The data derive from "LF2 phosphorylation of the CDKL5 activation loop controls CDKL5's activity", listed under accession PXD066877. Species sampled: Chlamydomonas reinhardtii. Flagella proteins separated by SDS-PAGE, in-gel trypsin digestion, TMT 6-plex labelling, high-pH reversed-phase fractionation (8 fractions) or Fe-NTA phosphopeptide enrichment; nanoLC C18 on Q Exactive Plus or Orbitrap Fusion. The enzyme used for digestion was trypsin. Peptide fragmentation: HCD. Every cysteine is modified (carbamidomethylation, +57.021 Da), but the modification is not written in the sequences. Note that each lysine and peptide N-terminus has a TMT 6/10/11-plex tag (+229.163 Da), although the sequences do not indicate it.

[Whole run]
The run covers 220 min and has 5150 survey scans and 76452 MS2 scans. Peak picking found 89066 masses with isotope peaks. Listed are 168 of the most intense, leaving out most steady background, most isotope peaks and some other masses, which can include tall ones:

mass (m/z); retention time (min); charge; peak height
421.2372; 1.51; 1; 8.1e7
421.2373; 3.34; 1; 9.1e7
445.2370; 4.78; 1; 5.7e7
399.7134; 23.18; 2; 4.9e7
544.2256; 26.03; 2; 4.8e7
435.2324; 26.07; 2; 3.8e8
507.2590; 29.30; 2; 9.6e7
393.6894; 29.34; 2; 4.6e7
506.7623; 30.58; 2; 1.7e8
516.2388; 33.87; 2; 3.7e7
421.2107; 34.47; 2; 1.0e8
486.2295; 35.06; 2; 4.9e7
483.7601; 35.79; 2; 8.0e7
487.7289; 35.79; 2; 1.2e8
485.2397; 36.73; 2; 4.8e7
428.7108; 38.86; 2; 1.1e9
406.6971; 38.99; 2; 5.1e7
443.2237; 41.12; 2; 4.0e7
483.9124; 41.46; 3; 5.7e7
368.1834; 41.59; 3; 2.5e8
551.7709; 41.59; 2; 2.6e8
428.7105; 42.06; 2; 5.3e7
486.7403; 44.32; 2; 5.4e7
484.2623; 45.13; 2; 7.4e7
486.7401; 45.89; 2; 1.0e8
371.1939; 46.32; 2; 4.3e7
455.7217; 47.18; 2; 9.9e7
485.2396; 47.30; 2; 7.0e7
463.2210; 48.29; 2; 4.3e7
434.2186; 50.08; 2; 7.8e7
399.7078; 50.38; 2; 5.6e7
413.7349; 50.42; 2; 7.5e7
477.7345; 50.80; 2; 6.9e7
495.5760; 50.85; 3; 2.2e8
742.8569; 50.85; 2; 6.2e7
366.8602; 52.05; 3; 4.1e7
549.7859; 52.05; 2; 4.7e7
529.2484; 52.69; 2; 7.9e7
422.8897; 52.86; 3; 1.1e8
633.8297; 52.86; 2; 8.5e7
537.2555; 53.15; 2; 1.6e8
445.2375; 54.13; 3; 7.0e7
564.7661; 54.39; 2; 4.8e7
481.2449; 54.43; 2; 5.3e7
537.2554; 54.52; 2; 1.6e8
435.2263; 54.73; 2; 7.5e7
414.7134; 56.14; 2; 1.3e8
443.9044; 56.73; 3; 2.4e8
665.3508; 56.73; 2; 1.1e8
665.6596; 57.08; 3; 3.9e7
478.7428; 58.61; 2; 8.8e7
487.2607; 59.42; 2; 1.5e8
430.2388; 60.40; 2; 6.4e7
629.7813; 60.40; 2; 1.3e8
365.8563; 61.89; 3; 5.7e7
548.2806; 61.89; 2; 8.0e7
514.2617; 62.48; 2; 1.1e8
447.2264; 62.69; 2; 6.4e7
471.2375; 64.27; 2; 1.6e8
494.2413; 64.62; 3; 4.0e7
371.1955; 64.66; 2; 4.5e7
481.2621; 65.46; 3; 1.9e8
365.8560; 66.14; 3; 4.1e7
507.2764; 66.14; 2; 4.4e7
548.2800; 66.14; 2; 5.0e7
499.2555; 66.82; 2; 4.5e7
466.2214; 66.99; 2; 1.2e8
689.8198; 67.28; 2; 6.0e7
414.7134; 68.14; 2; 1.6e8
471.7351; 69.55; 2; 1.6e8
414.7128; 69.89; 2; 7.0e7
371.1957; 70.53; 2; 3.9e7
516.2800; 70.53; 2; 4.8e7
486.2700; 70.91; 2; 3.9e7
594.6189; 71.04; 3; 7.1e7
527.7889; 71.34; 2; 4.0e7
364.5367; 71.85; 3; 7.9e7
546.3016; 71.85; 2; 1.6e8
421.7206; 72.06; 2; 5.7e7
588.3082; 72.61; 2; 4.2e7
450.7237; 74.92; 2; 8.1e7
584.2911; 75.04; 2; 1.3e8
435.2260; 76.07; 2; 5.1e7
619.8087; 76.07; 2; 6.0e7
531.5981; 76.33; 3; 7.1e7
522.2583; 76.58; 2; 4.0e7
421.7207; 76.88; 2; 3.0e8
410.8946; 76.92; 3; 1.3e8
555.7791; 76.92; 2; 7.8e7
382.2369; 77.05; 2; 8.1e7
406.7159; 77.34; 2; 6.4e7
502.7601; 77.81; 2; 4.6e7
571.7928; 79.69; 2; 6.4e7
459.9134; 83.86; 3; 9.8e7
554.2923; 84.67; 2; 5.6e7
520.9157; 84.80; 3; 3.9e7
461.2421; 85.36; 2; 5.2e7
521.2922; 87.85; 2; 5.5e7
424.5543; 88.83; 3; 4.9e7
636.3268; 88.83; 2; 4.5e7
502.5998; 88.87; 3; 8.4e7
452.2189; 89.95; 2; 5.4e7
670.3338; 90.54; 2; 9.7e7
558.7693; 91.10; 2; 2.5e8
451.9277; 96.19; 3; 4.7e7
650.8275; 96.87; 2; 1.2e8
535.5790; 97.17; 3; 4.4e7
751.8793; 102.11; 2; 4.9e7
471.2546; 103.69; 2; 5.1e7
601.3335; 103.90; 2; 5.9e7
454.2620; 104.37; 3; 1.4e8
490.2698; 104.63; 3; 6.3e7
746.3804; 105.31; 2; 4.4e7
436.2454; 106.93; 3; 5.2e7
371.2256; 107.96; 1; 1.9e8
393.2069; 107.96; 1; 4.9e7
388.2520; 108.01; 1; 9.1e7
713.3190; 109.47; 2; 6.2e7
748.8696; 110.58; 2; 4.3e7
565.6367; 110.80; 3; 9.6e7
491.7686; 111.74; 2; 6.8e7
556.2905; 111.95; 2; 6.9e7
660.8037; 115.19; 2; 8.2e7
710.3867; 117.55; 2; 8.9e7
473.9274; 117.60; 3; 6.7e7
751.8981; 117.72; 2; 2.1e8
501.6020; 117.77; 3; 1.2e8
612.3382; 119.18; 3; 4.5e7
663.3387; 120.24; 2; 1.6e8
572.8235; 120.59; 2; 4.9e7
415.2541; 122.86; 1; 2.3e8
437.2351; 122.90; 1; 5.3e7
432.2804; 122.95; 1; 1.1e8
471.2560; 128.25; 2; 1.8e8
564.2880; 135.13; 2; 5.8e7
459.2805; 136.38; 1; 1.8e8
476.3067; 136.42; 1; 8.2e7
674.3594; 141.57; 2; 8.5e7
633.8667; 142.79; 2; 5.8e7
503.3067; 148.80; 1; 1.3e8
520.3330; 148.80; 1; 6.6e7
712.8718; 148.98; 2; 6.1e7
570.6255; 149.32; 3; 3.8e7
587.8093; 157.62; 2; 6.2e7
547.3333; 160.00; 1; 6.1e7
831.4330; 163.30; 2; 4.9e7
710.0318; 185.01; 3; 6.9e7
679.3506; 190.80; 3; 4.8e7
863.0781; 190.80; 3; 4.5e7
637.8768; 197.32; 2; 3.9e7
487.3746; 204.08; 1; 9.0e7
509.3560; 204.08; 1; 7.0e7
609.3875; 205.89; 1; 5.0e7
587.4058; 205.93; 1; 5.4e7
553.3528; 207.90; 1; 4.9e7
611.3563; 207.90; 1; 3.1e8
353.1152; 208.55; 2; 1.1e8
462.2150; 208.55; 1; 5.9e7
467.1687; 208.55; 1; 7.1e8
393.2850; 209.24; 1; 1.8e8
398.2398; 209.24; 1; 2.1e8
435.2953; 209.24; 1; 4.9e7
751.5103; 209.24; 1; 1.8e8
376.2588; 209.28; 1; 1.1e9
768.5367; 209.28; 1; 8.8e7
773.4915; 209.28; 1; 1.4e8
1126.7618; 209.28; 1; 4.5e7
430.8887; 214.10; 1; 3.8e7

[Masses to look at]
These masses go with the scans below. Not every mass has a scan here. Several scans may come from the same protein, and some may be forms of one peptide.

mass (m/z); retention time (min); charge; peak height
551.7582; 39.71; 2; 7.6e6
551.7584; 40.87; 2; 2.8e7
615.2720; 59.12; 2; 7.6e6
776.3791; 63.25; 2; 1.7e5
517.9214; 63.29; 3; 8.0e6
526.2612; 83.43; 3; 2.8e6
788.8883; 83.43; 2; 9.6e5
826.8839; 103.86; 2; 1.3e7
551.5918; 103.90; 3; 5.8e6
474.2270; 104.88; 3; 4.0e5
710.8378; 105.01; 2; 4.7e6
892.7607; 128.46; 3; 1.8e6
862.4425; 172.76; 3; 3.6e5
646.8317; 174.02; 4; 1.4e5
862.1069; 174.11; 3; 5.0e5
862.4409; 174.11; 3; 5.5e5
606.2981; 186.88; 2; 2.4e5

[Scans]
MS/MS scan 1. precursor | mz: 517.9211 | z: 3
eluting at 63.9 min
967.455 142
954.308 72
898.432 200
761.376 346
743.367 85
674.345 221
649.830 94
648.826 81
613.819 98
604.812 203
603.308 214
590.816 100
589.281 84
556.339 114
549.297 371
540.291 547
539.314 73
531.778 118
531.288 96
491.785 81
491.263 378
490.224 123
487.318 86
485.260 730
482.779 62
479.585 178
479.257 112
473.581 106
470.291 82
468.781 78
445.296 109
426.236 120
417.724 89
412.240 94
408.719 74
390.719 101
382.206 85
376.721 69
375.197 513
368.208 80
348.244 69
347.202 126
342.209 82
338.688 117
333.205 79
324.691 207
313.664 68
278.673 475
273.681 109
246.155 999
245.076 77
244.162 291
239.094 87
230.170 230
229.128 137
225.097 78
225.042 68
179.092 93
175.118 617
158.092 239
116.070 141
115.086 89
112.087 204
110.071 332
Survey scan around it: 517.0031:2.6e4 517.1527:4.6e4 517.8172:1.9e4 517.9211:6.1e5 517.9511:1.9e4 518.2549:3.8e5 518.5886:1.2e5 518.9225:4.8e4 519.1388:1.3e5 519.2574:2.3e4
Proposed peptide: TRS[Phospho]HSALDEAR
Confidence: 0.99
Ions assigned: 110.071 [immonium H], 112.087 [immonium R-NH3], 158.092 [y1-NH3], 175.118 [y1], 225.097 [int HS], 229.128 [y2-NH3], 230.170 [cleaved tag], 244.162 [b2²⁺], 245.076 [int DE], 246.155 [y2], 278.673 [b3-H3PO4²⁺], 347.202 [b4-H3PO4²⁺], 375.197 [y3], 390.719 [b5-H3PO4²⁺], 426.236 [b6-H3PO4²⁺], 470.291 [b2-NH3], 482.779 [b7-H3PO4²⁺], 485.260 [precursor-H3PO4³⁺], 487.318 [b2], 490.224 [y4], 540.291 [b8-H3PO4²⁺], 556.339 [b3-H3PO4], 589.281 [b8²⁺], 603.308 [y5], 604.812 [b9-H3PO4²⁺], 674.345 [y6], 743.367 [y7-H2O], 761.376 [y7], 898.432 [y8], 967.455 [y9-H3PO4]

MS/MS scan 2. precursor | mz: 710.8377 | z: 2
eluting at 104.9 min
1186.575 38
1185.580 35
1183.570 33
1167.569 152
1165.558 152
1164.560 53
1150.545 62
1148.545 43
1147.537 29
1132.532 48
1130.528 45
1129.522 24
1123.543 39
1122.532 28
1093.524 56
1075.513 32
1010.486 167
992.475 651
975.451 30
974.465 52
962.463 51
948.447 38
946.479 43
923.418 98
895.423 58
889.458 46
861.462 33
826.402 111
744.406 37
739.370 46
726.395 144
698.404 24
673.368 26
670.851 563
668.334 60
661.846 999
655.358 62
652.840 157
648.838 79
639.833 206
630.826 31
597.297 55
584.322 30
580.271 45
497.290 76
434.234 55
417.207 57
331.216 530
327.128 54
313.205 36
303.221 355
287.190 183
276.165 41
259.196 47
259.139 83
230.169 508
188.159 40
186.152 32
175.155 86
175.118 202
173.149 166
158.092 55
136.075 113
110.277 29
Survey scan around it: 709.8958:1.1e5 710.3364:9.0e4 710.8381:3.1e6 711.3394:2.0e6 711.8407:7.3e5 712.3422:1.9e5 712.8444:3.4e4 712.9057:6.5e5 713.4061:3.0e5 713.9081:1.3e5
Proposed peptide: TPS[Phospho]SAAYGTTR
Confidence: 0.95
Ions assigned: 136.075 [immonium Y], 158.092 [y1-NH3], 175.118 [y1], 230.169 [cleaved tag], 259.139 [y2-NH3], 276.165 [y2], 303.221 [a1], 331.216 [b1], 417.207 [y4-NH3], 434.234 [y4], 497.290 [b3-H3PO4], 580.271 [y5-NH3], 584.322 [b4-H3PO4], 597.297 [y5], 655.358 [b5-H3PO4], 661.846 [precursor-H3PO4²⁺], 668.334 [y6], 726.395 [b6-H3PO4], 739.370 [y7], 826.402 [y8], 889.458 [b7-H3PO4], 895.423 [y9-H3PO4], 946.479 [b8-H3PO4], 992.475 [y10-H3PO4]

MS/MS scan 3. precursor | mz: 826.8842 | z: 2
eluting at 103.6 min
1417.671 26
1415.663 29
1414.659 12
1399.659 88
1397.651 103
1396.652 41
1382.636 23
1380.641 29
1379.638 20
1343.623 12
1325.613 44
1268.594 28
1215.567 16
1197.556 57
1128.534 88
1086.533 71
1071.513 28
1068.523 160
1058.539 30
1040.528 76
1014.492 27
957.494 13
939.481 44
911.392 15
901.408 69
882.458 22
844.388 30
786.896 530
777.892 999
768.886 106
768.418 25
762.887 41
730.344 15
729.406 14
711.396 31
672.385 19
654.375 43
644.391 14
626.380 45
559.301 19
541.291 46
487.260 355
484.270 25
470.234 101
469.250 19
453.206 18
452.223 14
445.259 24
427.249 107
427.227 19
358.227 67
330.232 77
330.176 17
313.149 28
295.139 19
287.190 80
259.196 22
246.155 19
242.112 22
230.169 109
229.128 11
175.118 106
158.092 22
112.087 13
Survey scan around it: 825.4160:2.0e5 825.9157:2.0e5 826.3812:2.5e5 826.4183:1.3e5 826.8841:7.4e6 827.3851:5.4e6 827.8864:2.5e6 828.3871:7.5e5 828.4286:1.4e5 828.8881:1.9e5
Proposed peptide: GAS[Phospho]GGLGGGGGEPGSAR
Confidence: 0.99
Ions assigned: 112.087 [immonium R-NH3], 158.092 [y1-NH3], 175.118 [y1], 229.128 [y2-NH3], 230.169 [cleaved tag], 242.112 [int PGS], 246.155 [y2], 259.196 [a1], 287.190 [b1], 313.149 [int PGSA], 330.232 [a2], 358.227 [b2], 427.249 [b3-H3PO4], 469.250 [y5-H2O], 470.234 [y5-NH3], 484.270 [b4-H3PO4], 487.260 [y5], 541.291 [b5-H3PO4], 654.375 [b6-H3PO4], 711.396 [b7-H3PO4], 730.344 [y8], 768.418 [b8-H3PO4], 777.892 [precursor-H3PO4²⁺], 844.388 [y10], 882.458 [b10-H3PO4], 901.408 [y11], 939.481 [b11-H3PO4], 1014.492 [y12], 1068.523 [b12-H3PO4], 1071.513 [y13], 1128.534 [y14], 1197.556 [y15-H3PO4], 1268.594 [y16-H3PO4]

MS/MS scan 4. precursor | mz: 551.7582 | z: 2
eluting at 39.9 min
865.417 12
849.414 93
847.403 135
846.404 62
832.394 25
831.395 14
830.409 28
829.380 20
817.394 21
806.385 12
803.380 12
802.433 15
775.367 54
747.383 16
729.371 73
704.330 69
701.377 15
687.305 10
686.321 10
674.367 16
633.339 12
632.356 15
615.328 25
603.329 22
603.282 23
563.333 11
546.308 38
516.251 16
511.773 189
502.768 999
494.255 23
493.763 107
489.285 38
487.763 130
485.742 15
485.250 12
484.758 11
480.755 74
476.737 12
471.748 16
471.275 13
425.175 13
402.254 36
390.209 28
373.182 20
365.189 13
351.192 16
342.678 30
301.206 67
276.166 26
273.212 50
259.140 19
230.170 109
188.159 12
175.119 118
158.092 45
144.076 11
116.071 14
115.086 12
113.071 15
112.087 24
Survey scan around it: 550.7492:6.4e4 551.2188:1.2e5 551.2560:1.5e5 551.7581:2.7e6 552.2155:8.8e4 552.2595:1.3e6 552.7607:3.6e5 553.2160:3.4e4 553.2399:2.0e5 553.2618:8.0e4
Proposed peptide: ATSGS[Phospho]NTR
Confidence: 0.99
Ions assigned: 112.087 [immonium R-NH3], 158.092 [y1-NH3], 175.119 [y1], 230.170 [cleaved tag], 259.140 [y2-NH3], 273.212 [a1], 276.166 [y2], 301.206 [b1], 373.182 [y3-NH3], 390.209 [y3], 402.254 [b2], 471.275 [b3-H2O], 489.285 [b3], 502.768 [precursor-H3PO4²⁺], 516.251 [y5-H3PO4], 546.308 [b4], 603.282 [y6-H3PO4], 615.328 [b5-H3PO4], 704.330 [y7-H3PO4], 729.371 [b6-H3PO4]

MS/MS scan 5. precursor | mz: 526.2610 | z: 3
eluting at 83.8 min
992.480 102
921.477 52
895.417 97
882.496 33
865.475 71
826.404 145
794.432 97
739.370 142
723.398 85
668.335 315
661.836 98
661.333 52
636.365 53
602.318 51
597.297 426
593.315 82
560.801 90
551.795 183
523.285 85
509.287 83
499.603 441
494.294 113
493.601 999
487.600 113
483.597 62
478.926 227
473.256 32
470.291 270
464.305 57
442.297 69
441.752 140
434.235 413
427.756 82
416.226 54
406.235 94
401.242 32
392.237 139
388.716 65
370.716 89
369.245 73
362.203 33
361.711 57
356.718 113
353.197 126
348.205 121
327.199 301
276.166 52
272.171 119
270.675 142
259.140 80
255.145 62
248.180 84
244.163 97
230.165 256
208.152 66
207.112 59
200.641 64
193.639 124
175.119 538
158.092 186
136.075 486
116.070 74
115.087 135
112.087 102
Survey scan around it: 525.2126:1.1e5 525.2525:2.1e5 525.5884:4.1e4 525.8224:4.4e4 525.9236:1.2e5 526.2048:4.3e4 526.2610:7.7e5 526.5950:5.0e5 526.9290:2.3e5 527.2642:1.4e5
Relative to scan 2, the neutral mass is about 156.10 Da heavier. Recurring here: scan 2's y1, y2, y4, y5, y6, y7 and y8.
Proposed peptide: RTPS[Phospho]SAAYGTTR
Confidence: 0.98
Ions assigned: 112.087 [immonium R-NH3], 136.075 [immonium Y], 158.092 [y1-NH3], 175.119 [y1], 193.639 [b1²⁺], 244.163 [b2²⁺], 259.140 [y2-NH3], 276.166 [y2], 327.199 [b4-H3PO4²⁺], 370.716 [b5-H3PO4²⁺], 406.235 [b6-H3PO4²⁺], 416.226 [y4-H2O], 434.235 [y4], 441.752 [b7-H3PO4²⁺], 470.291 [b2-NH3], 493.601 [precursor-H3PO4³⁺], 523.285 [b8-H3PO4²⁺], 551.795 [b9-H3PO4²⁺], 597.297 [y5], 602.318 [b10-H3PO4²⁺], 668.335 [y6], 739.370 [y7], 826.404 [y8], 882.496 [b7-H3PO4], 895.417 [y9-H3PO4], 992.480 [y10-H3PO4]

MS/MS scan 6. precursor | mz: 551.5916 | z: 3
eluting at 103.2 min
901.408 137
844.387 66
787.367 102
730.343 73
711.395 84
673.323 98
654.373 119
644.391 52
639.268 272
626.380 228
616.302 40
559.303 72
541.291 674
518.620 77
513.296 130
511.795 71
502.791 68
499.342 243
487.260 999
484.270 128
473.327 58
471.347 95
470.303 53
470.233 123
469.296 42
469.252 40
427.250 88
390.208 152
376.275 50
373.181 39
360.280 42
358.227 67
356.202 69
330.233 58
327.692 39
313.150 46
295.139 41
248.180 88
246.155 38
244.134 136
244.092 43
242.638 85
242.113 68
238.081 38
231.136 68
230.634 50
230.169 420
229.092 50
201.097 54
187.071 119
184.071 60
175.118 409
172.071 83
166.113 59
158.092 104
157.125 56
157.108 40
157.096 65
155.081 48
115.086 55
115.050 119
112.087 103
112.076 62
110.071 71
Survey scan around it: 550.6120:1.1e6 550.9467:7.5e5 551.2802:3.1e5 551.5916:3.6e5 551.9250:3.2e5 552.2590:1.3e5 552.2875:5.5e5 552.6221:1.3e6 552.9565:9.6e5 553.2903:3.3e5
Same neutral mass as scan 3, in a different charge state and at about the same time. Shared peaks include that scan's b2, y1, y2, y5, y8, y10 and y11.
Proposed peptide: GAS[Phospho]GGLGGGGGEPGSAR
Confidence: 0.99
Ions assigned: 112.087 [immonium R-NH3], 115.050 [int GG], 155.081 [int PG], 157.108 [y1-H2O], 158.092 [y1-NH3], 172.071 [int GGG], 175.118 [y1], 187.071 [int GE], 229.092 [int GGGG], 230.169 [cleaved tag], 242.113 [int PGS], 244.092 [int GGE], 244.134 [y5²⁺], 246.155 [y2], 313.150 [int PGSA], 330.233 [a2], 358.227 [b2], 373.181 [y4-NH3], 390.208 [y4], 427.250 [b3-H3PO4], 469.252 [y5-H2O], 470.233 [y5-NH3], 484.270 [b4-H3PO4], 487.260 [y5], 541.291 [b5-H3PO4], 616.302 [y6], 639.268 [b5], 654.373 [b6-H3PO4], 673.323 [y7], 711.395 [b7-H3PO4], 730.343 [y8], 787.367 [y9], 844.387 [y10], 901.408 [y11]

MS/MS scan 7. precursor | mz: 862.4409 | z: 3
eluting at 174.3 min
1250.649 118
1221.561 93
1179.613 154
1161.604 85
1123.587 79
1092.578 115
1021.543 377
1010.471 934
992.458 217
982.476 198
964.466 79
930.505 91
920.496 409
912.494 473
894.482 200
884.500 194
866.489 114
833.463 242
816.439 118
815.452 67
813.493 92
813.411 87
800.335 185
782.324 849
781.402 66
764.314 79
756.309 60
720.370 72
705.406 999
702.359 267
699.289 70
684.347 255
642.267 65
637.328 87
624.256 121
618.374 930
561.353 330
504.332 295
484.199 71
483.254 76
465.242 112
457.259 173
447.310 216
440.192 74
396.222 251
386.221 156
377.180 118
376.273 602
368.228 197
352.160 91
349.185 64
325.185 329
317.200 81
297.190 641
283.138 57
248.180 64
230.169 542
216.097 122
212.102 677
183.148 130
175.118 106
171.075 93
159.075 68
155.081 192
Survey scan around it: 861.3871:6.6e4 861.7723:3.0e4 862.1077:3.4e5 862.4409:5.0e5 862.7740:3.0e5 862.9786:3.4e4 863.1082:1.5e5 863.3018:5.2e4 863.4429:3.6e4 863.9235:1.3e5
Proposed peptide: SS[Phospho]ASGTPLPGGIASATSQSGGGAK picked at isotope +1
Confidence: 0.95
Ions assigned: 155.081 [int PG], 159.075 [int AS], 212.102 [int PGG], 216.097 [int SQ], 230.169 [cleaved tag], 317.200 [b1], 325.185 [int LPGG], 376.273 [y1], 386.221 [b2-H3PO4], 396.222 [int PGGIA], 447.310 [y2], 457.259 [b3-H3PO4], 483.254 [int PGGIAS], 484.199 [b2], 504.332 [y3], 561.353 [y4], 618.374 [y5], 624.256 [b4-H2O], 642.267 [b4], 699.289 [b5], 702.359 [b6-H3PO4], 705.406 [y6], 782.324 [b6-H2O], 800.335 [b6], 815.452 [y7-H2O], 816.439 [y7-NH3], 833.463 [y7], 912.494 [b8-H3PO4], 920.496 [y8], 982.476 [a8], 992.458 [b8-H2O], 1010.471 [b8], 1021.543 [y9], 1092.578 [y10], 1123.587 [b11-H3PO4], 1161.604 [y11-H2O], 1179.613 [y11], 1221.561 [b11], 1250.649 [y12]

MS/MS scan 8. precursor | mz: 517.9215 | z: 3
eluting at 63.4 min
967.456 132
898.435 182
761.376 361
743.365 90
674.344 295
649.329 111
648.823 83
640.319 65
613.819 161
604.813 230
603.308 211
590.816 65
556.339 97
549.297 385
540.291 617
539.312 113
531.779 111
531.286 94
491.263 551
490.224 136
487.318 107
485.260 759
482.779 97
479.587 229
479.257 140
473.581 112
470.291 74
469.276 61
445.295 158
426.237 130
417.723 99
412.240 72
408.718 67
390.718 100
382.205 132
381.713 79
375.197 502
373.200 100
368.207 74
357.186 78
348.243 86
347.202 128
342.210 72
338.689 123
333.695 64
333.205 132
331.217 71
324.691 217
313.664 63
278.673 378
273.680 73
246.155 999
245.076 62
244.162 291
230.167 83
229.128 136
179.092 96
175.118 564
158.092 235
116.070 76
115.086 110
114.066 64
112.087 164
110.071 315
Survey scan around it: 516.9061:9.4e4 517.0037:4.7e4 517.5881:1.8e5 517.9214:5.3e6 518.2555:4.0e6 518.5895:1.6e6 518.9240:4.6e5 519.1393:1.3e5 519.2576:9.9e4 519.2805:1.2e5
Same precursor as scan 1. The peaks in common include scan 1's y1, y2, y3, y4, y5, y6, y7 and y8.
Proposed peptide: TRS[Phospho]HSALDEAR
Confidence: 0.99
Ions assigned: 110.071 [immonium H], 112.087 [immonium R-NH3], 158.092 [y1-NH3], 175.118 [y1], 229.128 [y2-NH3], 230.167 [cleaved tag], 244.162 [b2²⁺], 245.076 [int DE], 246.155 [y2], 278.673 [b3-H3PO4²⁺], 331.217 [b1], 347.202 [b4-H3PO4²⁺], 357.186 [y3-H2O], 375.197 [y3], 390.718 [b5-H3PO4²⁺], 426.237 [b6-H3PO4²⁺], 470.291 [b2-NH3], 482.779 [b7-H3PO4²⁺], 485.260 [precursor-H3PO4³⁺], 487.318 [b2], 490.224 [y4], 540.291 [b8-H3PO4²⁺], 556.339 [b3-H3PO4], 603.308 [y5], 604.813 [b9-H3PO4²⁺], 674.344 [y6], 743.365 [y7-H2O], 761.376 [y7], 898.435 [y8], 967.456 [y9-H3PO4]

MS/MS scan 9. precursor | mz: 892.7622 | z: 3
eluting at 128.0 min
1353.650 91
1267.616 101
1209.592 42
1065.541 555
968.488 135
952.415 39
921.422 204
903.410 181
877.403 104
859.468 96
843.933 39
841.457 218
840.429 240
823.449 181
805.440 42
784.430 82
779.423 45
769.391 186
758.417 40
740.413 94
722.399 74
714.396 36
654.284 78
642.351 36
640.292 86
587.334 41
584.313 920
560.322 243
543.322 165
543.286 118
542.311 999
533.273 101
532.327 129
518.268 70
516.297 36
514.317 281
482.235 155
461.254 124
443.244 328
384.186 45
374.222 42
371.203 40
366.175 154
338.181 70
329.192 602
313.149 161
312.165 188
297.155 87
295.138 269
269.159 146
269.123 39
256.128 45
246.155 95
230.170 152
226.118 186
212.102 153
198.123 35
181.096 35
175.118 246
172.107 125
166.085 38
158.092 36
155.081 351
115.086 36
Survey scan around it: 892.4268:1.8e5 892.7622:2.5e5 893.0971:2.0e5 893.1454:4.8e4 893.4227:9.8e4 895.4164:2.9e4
Proposed peptide: unidentified

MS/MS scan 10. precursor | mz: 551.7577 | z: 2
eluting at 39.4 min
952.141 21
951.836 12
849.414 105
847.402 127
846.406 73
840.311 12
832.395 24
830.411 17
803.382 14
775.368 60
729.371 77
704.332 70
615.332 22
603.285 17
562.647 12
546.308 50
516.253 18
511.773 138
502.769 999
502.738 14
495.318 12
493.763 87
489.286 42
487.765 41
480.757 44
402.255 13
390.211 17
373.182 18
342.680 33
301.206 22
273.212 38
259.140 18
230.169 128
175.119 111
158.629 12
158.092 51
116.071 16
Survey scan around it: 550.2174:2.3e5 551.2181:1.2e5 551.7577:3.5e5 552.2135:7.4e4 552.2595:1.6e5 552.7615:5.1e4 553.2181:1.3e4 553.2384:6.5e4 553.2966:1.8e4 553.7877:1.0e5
The same precursor as scan 4. Recurring here: scan 4's b1, b2, b3, b4, y1 and y3.
Proposed peptide: ATSGS[Phospho]NTR
Confidence: 0.99
Ions assigned: 158.092 [y1-NH3], 175.119 [y1], 230.169 [cleaved tag], 259.140 [y2-NH3], 273.212 [a1], 301.206 [b1], 373.182 [y3-NH3], 390.211 [y3], 402.255 [b2], 489.286 [b3], 502.769 [precursor-H3PO4²⁺], 516.253 [y5-H3PO4], 546.308 [b4], 603.285 [y6-H3PO4], 615.332 [b5-H3PO4], 704.332 [y7-H3PO4], 729.371 [b6-H3PO4]

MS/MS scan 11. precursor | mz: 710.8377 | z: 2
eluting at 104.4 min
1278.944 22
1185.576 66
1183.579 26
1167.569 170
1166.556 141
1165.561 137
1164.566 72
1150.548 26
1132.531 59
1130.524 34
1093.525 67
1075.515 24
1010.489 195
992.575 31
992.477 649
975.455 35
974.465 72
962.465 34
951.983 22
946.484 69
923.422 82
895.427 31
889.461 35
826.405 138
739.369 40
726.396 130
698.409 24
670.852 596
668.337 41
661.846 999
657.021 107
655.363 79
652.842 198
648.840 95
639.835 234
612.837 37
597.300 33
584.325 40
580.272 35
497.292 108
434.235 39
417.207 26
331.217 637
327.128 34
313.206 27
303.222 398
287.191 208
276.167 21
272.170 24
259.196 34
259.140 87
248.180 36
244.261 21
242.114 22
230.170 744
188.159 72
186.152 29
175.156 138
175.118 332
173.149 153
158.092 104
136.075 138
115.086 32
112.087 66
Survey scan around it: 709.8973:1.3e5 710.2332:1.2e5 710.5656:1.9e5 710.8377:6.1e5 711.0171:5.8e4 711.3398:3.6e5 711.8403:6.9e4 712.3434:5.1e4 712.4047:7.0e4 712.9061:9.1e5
The same precursor as scan 2. The peaks in common include that scan's b1, y1, y2, y4, y5, y6, y7 and y8.
Proposed peptide: TPS[Phospho]SAAYGTTR
Confidence: 0.95
Ions assigned: 112.087 [immonium R-NH3], 136.075 [immonium Y], 158.092 [y1-NH3], 175.118 [y1], 230.170 [cleaved tag], 259.140 [y2-NH3], 276.167 [y2], 303.222 [a1], 331.217 [b1], 417.207 [y4-NH3], 434.235 [y4], 497.292 [b3-H3PO4], 580.272 [y5-NH3], 584.325 [b4-H3PO4], 597.300 [y5], 655.363 [b5-H3PO4], 661.846 [precursor-H3PO4²⁺], 668.337 [y6], 726.396 [b6-H3PO4], 739.369 [y7], 826.405 [y8], 889.461 [b7-H3PO4], 895.427 [y9-H3PO4], 946.484 [b8-H3PO4], 992.477 [y10-H3PO4]

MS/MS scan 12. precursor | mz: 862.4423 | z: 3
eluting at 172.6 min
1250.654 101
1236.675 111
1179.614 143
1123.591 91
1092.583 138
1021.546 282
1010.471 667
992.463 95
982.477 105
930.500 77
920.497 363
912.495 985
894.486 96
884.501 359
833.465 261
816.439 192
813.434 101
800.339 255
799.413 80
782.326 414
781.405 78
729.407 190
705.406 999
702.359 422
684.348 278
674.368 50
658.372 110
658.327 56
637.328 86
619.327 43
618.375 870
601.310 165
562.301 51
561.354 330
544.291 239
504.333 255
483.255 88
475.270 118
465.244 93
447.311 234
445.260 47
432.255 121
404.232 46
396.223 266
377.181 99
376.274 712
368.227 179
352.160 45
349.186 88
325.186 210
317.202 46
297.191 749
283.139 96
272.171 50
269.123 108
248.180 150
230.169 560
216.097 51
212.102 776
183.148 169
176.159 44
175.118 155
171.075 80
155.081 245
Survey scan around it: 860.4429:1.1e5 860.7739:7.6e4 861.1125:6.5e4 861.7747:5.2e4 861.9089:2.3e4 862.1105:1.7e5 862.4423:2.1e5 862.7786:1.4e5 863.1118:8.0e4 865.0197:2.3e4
Proposed peptide: SSAS[Phospho]GTPLPGGIASATSQSGGGAK picked at isotope +1
Confidence: 0.60
Alternative assignments: SSASGT[Phospho]PLPGGIASATSQSGGGAK picked at isotope +1 - 0.35
Ions assigned (top candidate): 155.081 [int PG], 212.102 [int PGG], 216.097 [int SQ], 230.169 [cleaved tag], 317.202 [b1], 325.186 [int LPGG], 376.274 [y1], 396.223 [int PGGIA], 404.232 [b2], 447.311 [y2], 475.270 [b3], 483.255 [int PGGIAS], 504.333 [y3], 544.291 [b4-H3PO4], 561.354 [y4], 601.310 [b5-H3PO4], 618.375 [y5], 702.359 [b6-H3PO4], 705.406 [y6], 782.326 [b6-H2O], 799.413 [b7-H3PO4], 800.339 [b6], 816.439 [y7-NH3], 833.465 [y7], 912.495 [b8-H3PO4], 920.497 [y8], 982.477 [a8], 992.463 [b8-H2O], 1010.471 [b8], 1021.546 [y9], 1092.583 [y10], 1123.591 [b11-H3PO4], 1179.614 [y11], 1236.675 [b12-H3PO4], 1250.654 [y12]

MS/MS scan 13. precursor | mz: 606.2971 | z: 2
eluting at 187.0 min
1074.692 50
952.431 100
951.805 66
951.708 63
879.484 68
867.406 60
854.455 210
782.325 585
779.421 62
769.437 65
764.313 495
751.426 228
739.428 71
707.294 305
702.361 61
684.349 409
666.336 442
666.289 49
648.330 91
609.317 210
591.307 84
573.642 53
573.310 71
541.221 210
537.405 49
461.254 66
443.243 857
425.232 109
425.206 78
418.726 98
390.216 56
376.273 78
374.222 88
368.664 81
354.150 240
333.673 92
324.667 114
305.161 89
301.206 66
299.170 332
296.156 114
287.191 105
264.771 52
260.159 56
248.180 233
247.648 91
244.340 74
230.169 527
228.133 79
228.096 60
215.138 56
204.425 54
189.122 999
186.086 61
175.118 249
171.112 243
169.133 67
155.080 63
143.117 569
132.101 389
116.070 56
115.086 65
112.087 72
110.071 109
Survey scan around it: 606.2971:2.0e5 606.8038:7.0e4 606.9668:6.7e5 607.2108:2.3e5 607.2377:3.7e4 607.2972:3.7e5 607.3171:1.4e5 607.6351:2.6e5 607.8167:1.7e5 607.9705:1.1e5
Proposed peptide: GSS[Phospho]PSGLGAGL
Confidence: 0.98
Ions assigned: 132.101 [y1], 171.112 [y2-H2O], 186.086 [int GAG], 189.122 [y2], 228.133 [int GLG], 230.169 [cleaved tag], 260.159 [y3], 287.191 [b1], 299.170 [y4-H2O], 374.222 [b2], 443.243 [b3-H3PO4], 541.221 [b3], 684.349 [b6-H3PO4], 707.294 [b5-H2O], 764.313 [b6-H2O], 782.325 [b6], 854.455 [b8-H3PO4], 952.431 [b8]

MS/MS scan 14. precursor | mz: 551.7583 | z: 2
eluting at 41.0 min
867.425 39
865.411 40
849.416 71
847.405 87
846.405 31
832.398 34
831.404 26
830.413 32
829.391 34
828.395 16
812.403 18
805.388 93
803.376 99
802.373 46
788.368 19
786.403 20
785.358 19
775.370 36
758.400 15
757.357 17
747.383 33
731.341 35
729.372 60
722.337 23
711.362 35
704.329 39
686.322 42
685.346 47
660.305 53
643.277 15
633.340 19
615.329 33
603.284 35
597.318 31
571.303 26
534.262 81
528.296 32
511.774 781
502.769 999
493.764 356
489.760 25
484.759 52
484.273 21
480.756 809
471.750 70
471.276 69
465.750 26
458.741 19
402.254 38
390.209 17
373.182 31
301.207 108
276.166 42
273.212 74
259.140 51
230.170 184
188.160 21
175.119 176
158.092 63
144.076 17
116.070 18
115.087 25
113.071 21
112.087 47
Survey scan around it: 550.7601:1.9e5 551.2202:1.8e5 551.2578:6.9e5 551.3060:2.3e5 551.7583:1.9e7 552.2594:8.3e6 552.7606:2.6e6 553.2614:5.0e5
Same precursor as scan 4. A modification may sit on another residue here, which would move the fragments between the two sites. The peaks in common include scan 4's b1, b2, y1, y2 and y3.
Proposed peptide: ATS[Phospho]GSNTR
Confidence: 0.98
Ions assigned: 112.087 [immonium R-NH3], 158.092 [y1-NH3], 175.119 [y1], 230.170 [cleaved tag], 259.140 [y2-NH3], 273.212 [a1], 276.166 [y2], 301.207 [b1], 373.182 [y3-NH3], 390.209 [y3], 402.254 [b2], 471.276 [b3-H3PO4], 502.769 [precursor-H3PO4²⁺], 528.296 [b4-H3PO4], 534.262 [y5], 603.284 [y6-H3PO4], 615.329 [b5-H3PO4], 704.329 [y7-H3PO4], 729.372 [b6-H3PO4], 830.413 [b7-H3PO4]

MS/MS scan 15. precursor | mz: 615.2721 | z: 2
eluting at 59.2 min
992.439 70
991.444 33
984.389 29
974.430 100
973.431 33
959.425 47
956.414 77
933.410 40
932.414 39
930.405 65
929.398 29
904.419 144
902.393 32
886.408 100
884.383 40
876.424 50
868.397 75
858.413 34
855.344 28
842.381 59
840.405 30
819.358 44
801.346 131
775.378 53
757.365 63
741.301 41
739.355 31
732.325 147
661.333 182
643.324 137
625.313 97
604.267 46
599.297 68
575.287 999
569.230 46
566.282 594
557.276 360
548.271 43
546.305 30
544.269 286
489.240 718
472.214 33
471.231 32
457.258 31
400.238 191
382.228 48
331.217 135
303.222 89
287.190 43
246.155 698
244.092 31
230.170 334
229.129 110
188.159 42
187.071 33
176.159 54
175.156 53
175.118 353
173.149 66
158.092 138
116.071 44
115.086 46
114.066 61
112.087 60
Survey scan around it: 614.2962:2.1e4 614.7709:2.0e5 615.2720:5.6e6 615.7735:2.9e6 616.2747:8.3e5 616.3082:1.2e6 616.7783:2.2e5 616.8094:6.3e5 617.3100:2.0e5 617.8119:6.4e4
Proposed peptide: TS[Phospho]GADGGEAR
Confidence: 0.98
Ions assigned: 112.087 [immonium R-NH3], 158.092 [y1-NH3], 175.118 [y1], 187.071 [int AD], 229.129 [y2-NH3], 230.170 [cleaved tag], 244.092 [int GAD], 246.155 [y2], 303.222 [a1], 331.217 [b1], 400.238 [b2-H3PO4], 457.258 [b3-H3PO4], 471.231 [y5-H2O], 472.214 [y5-NH3], 489.240 [y5], 566.282 [precursor-H3PO4²⁺], 604.267 [y6], 643.324 [b5-H3PO4], 732.325 [y8], 741.301 [b5], 757.365 [b7-H3PO4], 801.346 [y9-H3PO4], 855.344 [b7], 886.408 [b8-H3PO4], 984.389 [b8]

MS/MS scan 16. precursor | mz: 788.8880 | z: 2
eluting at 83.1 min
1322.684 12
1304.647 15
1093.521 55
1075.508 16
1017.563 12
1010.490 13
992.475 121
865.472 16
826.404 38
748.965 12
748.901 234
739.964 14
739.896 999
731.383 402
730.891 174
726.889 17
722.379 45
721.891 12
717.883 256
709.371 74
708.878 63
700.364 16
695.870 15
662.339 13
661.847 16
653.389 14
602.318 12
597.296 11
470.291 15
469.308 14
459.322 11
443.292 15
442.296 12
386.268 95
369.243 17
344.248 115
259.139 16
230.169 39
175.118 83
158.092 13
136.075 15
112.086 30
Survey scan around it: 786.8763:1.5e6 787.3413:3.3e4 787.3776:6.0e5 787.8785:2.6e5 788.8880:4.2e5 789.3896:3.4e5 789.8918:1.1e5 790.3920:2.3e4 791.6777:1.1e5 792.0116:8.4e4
Same neutral mass as scan 5, in a different charge state. A modification may sit on another residue here, which would move the fragments between the two sites. Recurring here: scan 5's y1, y5 and y8.
Proposed peptide: RT[Phospho]PSSAAYGTTR
Confidence: 0.55
Alternative assignments: RTPS[Phospho]SAAYGTTR - 0.40
Ions assigned (top candidate): 112.086 [immonium R-NH3], 136.075 [immonium Y], 158.092 [y1-NH3], 175.118 [y1], 230.169 [cleaved tag], 259.139 [y2-NH3], 386.268 [b1], 469.308 [b2-H3PO4], 597.296 [y5], 602.318 [b10-H3PO4²⁺], 653.389 [b4-H3PO4], 739.896 [precursor-H3PO4²⁺], 826.404 [y8], 992.475 [y10-H2O], 1010.490 [y10], 1093.521 [y11-H3PO4]

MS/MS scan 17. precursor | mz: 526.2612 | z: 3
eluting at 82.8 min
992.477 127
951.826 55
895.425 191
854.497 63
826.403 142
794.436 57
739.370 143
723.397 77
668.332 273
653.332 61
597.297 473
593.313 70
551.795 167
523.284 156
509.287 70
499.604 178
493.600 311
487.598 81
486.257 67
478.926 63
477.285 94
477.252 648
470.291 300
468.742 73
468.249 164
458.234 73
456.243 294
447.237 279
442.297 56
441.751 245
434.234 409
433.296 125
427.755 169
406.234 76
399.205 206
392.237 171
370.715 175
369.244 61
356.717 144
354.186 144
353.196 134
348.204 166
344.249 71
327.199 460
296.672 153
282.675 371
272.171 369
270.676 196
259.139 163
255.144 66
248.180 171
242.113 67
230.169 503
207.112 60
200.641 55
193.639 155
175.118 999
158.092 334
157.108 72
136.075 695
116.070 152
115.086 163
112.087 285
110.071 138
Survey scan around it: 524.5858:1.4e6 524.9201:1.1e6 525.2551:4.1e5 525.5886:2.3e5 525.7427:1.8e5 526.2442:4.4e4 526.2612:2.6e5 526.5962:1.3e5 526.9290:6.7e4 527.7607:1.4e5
The same precursor as scan 5. Shared peaks include that scan's b1²⁺, y1, y4, y5, y6, y7 and y8.
Proposed peptide: RTPS[Phospho]SAAYGTTR
Confidence: 0.98
Ions assigned: 112.087 [immonium R-NH3], 136.075 [immonium Y], 157.108 [y1-H2O], 158.092 [y1-NH3], 175.118 [y1], 193.639 [b1²⁺], 230.169 [cleaved tag], 259.139 [y2-NH3], 327.199 [b4-H3PO4²⁺], 370.715 [b5-H3PO4²⁺], 406.234 [b6-H3PO4²⁺], 434.234 [y4], 441.751 [b7-H3PO4²⁺], 470.291 [b2-NH3], 493.600 [precursor-H3PO4³⁺], 523.284 [b8-H3PO4²⁺], 551.795 [b9-H3PO4²⁺], 597.297 [y5], 668.332 [y6], 739.370 [y7], 826.403 [y8], 895.425 [y9-H3PO4], 992.477 [y10-H3PO4]

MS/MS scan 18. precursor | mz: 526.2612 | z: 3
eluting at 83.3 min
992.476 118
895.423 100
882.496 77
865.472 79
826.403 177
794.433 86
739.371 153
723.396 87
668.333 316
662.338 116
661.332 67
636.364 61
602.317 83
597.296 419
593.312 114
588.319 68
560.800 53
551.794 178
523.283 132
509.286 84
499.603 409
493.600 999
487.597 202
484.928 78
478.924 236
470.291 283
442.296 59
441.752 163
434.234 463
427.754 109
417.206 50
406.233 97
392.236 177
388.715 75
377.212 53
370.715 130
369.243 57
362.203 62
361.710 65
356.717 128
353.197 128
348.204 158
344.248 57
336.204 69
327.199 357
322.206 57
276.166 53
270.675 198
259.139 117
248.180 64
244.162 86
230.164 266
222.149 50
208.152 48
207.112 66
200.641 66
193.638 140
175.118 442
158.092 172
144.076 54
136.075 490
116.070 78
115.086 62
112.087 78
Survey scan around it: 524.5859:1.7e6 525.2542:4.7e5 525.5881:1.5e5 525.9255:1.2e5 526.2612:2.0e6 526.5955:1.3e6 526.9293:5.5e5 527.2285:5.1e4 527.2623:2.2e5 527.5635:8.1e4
Same precursor as scan 17. Recurring here: that scan's b1²⁺, y1, y4, y5, y6, y7 and y8.
Proposed peptide: RTPS[Phospho]SAAYGTTR
Confidence: 0.95
Ions assigned: 112.087 [immonium R-NH3], 136.075 [immonium Y], 158.092 [y1-NH3], 175.118 [y1], 193.638 [b1²⁺], 244.162 [b2²⁺], 259.139 [y2-NH3], 276.166 [y2], 327.199 [b4-H3PO4²⁺], 370.715 [b5-H3PO4²⁺], 377.212 [y3], 406.233 [b6-H3PO4²⁺], 417.206 [y4-NH3], 434.234 [y4], 441.752 [b7-H3PO4²⁺], 470.291 [b2-NH3], 493.600 [precursor-H3PO4³⁺], 523.283 [b8-H3PO4²⁺], 551.794 [b9-H3PO4²⁺], 597.296 [y5], 602.317 [b10-H3PO4²⁺], 668.333 [y6], 739.371 [y7], 826.403 [y8], 882.496 [b7-H3PO4], 895.423 [y9-H3PO4], 992.476 [y10-H3PO4]

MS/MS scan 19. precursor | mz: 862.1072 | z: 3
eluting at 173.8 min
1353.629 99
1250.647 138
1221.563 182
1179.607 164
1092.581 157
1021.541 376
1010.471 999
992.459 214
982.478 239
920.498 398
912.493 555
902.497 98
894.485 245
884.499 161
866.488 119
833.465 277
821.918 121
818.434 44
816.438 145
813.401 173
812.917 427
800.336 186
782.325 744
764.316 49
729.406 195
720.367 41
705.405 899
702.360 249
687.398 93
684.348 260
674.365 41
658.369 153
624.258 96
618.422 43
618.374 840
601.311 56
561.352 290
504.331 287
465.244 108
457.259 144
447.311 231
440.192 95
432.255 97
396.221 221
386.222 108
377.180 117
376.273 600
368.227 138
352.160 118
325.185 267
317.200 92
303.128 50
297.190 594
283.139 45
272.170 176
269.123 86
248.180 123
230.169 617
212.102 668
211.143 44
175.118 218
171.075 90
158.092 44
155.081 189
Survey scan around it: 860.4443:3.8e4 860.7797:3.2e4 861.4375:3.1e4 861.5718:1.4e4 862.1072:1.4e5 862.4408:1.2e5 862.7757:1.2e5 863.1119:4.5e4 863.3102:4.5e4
Proposed peptide: SS[Phospho]ASGTPLPGGIASATSQSGGGAK
Confidence: 0.90
Alternative assignments: SSAS[Phospho]GTPLPGGIASATSQSGGGAK - 0.05
Ions assigned (top candidate): 155.081 [int PG], 211.143 [int PL], 212.102 [int PGG], 230.169 [cleaved tag], 303.128 [int SQS], 317.200 [b1], 325.185 [int LPGG], 376.273 [y1], 386.222 [b2-H3PO4], 396.221 [int PGGIA], 447.311 [y2], 457.259 [b3-H3PO4], 504.331 [y3], 561.352 [y4], 601.311 [b5-H3PO4], 618.374 [y5], 624.258 [b4-H2O], 687.398 [y6-H2O], 702.360 [b6-H3PO4], 705.405 [y6], 782.325 [b6-H2O], 800.336 [b6], 816.438 [y7-NH3], 833.465 [y7], 912.493 [b8-H3PO4], 920.498 [y8], 982.478 [a8], 992.459 [b8-H2O], 1010.471 [b8], 1021.541 [y9], 1092.581 [y10], 1179.607 [y11], 1221.563 [b11], 1250.647 [y12]

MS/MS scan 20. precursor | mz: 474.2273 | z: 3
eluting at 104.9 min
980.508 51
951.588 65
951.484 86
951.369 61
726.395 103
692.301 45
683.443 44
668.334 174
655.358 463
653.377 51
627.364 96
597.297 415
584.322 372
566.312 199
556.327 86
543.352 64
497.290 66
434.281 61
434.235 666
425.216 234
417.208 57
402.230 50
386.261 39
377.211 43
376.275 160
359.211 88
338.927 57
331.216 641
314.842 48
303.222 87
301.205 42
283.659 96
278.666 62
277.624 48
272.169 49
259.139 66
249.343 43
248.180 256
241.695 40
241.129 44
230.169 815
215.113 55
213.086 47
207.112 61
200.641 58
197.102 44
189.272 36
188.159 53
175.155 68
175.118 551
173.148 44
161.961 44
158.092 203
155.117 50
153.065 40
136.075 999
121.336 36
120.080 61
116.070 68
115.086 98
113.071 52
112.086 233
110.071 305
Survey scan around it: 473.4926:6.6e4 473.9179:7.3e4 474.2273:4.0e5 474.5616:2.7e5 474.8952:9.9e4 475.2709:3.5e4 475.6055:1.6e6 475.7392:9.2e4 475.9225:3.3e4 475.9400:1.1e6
Same neutral mass as scan 2, in a different charge state and at about the same time. The peaks in common include scan 2's b1, y1, y4, y5 and y6.
Proposed peptide: TPS[Phospho]SAAYGTTR
Confidence: 0.50
Alternative assignments: TPSS[Phospho]AAYGTTR - 0.45
Ions assigned (top candidate): 112.086 [immonium R-NH3], 136.075 [immonium Y], 158.092 [y1-NH3], 175.118 [y1], 230.169 [cleaved tag], 259.139 [y2-NH3], 303.222 [a1], 331.216 [b1], 377.211 [y3], 417.208 [y4-NH3], 434.235 [y4], 497.290 [b3-H3PO4], 584.322 [b4-H3PO4], 597.297 [y5], 655.358 [b5-H3PO4], 668.334 [y6], 726.395 [b6-H3PO4]

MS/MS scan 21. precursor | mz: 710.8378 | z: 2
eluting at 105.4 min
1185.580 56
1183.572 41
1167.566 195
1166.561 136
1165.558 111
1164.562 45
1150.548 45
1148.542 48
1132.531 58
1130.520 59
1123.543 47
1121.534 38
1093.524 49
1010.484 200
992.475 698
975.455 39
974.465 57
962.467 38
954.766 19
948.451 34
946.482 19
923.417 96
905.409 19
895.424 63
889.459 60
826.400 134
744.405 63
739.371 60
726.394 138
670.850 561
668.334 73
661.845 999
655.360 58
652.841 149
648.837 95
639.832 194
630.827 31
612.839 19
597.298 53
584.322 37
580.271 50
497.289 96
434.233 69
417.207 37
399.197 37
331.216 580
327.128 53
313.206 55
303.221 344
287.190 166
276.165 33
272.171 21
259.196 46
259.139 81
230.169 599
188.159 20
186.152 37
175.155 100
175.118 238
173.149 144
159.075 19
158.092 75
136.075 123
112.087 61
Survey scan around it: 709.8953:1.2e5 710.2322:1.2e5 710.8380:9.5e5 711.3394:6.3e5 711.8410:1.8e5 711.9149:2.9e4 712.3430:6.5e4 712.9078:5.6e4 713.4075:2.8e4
The same precursor as scan 2. Shared peaks include scan 2's b1, y1, y2, y4, y5, y6, y7 and y8.
Proposed peptide: TPS[Phospho]SAAYGTTR
Confidence: 0.95
Ions assigned: 112.087 [immonium R-NH3], 136.075 [immonium Y], 158.092 [y1-NH3], 159.075 [int SA], 175.118 [y1], 230.169 [cleaved tag], 259.139 [y2-NH3], 276.165 [y2], 303.221 [a1], 331.216 [b1], 417.207 [y4-NH3], 434.233 [y4], 497.289 [b3-H3PO4], 580.271 [y5-NH3], 584.322 [b4-H3PO4], 597.298 [y5], 655.360 [b5-H3PO4], 661.845 [precursor-H3PO4²⁺], 668.334 [y6], 726.394 [b6-H3PO4], 739.371 [y7], 826.400 [y8], 889.459 [b7-H3PO4], 895.424 [y9-H3PO4], 946.482 [b8-H3PO4], 992.475 [y10-H3PO4]

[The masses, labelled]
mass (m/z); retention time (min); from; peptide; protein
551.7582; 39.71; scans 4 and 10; ATSGS[Phospho]NTR; Uncharacterized protein (A0A2K3CZ84)
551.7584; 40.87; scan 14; ATS[Phospho]GSNTR; Uncharacterized protein (A0A2K3CZ84)
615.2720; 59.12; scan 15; TS[Phospho]GADGGEAR; Uncharacterized protein (A0A2K3CZ84)
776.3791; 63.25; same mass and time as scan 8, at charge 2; TRS[Phospho]HSALDEAR; Uncharacterized protein (A0A2K3CZ84)
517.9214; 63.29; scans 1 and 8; TRS[Phospho]HSALDEAR; Uncharacterized protein (A0A2K3CZ84)
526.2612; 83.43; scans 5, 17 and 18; RTPS[Phospho]SAAYGTTR; Uncharacterized protein (A0A2K3CZ84)
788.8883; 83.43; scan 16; RT[Phospho]PSSAAYGTTR (site uncertain); Uncharacterized protein (A0A2K3CZ84)
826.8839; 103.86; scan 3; GAS[Phospho]GGLGGGGGEPGSAR; Uncharacterized protein (A0A2K3CZ84)
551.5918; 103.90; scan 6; GAS[Phospho]GGLGGGGGEPGSAR; Uncharacterized protein (A0A2K3CZ84)
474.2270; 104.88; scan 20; TPS[Phospho]SAAYGTTR (site uncertain); Uncharacterized protein (A0A2K3CZ84)
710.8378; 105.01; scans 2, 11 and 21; TPS[Phospho]SAAYGTTR; Uncharacterized protein (A0A2K3CZ84)
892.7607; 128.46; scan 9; unknown; -
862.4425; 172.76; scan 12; SSAS[Phospho]GTPLPGGIASATSQSGGGAK picked at isotope +1 (site uncertain); Uncharacterized protein (A0A2K3CZ84)
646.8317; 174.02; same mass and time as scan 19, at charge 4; SS[Phospho]ASGTPLPGGIASATSQSGGGAK (site uncertain); Uncharacterized protein (A0A2K3CZ84)
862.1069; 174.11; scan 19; SS[Phospho]ASGTPLPGGIASATSQSGGGAK (site uncertain); Uncharacterized protein (A0A2K3CZ84)
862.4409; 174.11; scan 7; SS[Phospho]ASGTPLPGGIASATSQSGGGAK picked at isotope +1; Uncharacterized protein (A0A2K3CZ84)
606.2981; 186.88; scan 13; GSS[Phospho]PSGLGAGL; Uncharacterized protein (A0A2K3CZ84)

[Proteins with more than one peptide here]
- Scans 1, 2, 3, 4, 5, 6, 7, 8, 10, 11, 12, 13, 14, 15, 16, 17, 18, 19, 20 and 21: 8 peptides of Uncharacterized protein (CHLRE_13g564500v5, A0A2K3CZ84). These scans cover residues 502-511, 583-601, 650-673, 754-782 and 1032-1042 of its 1042 residues.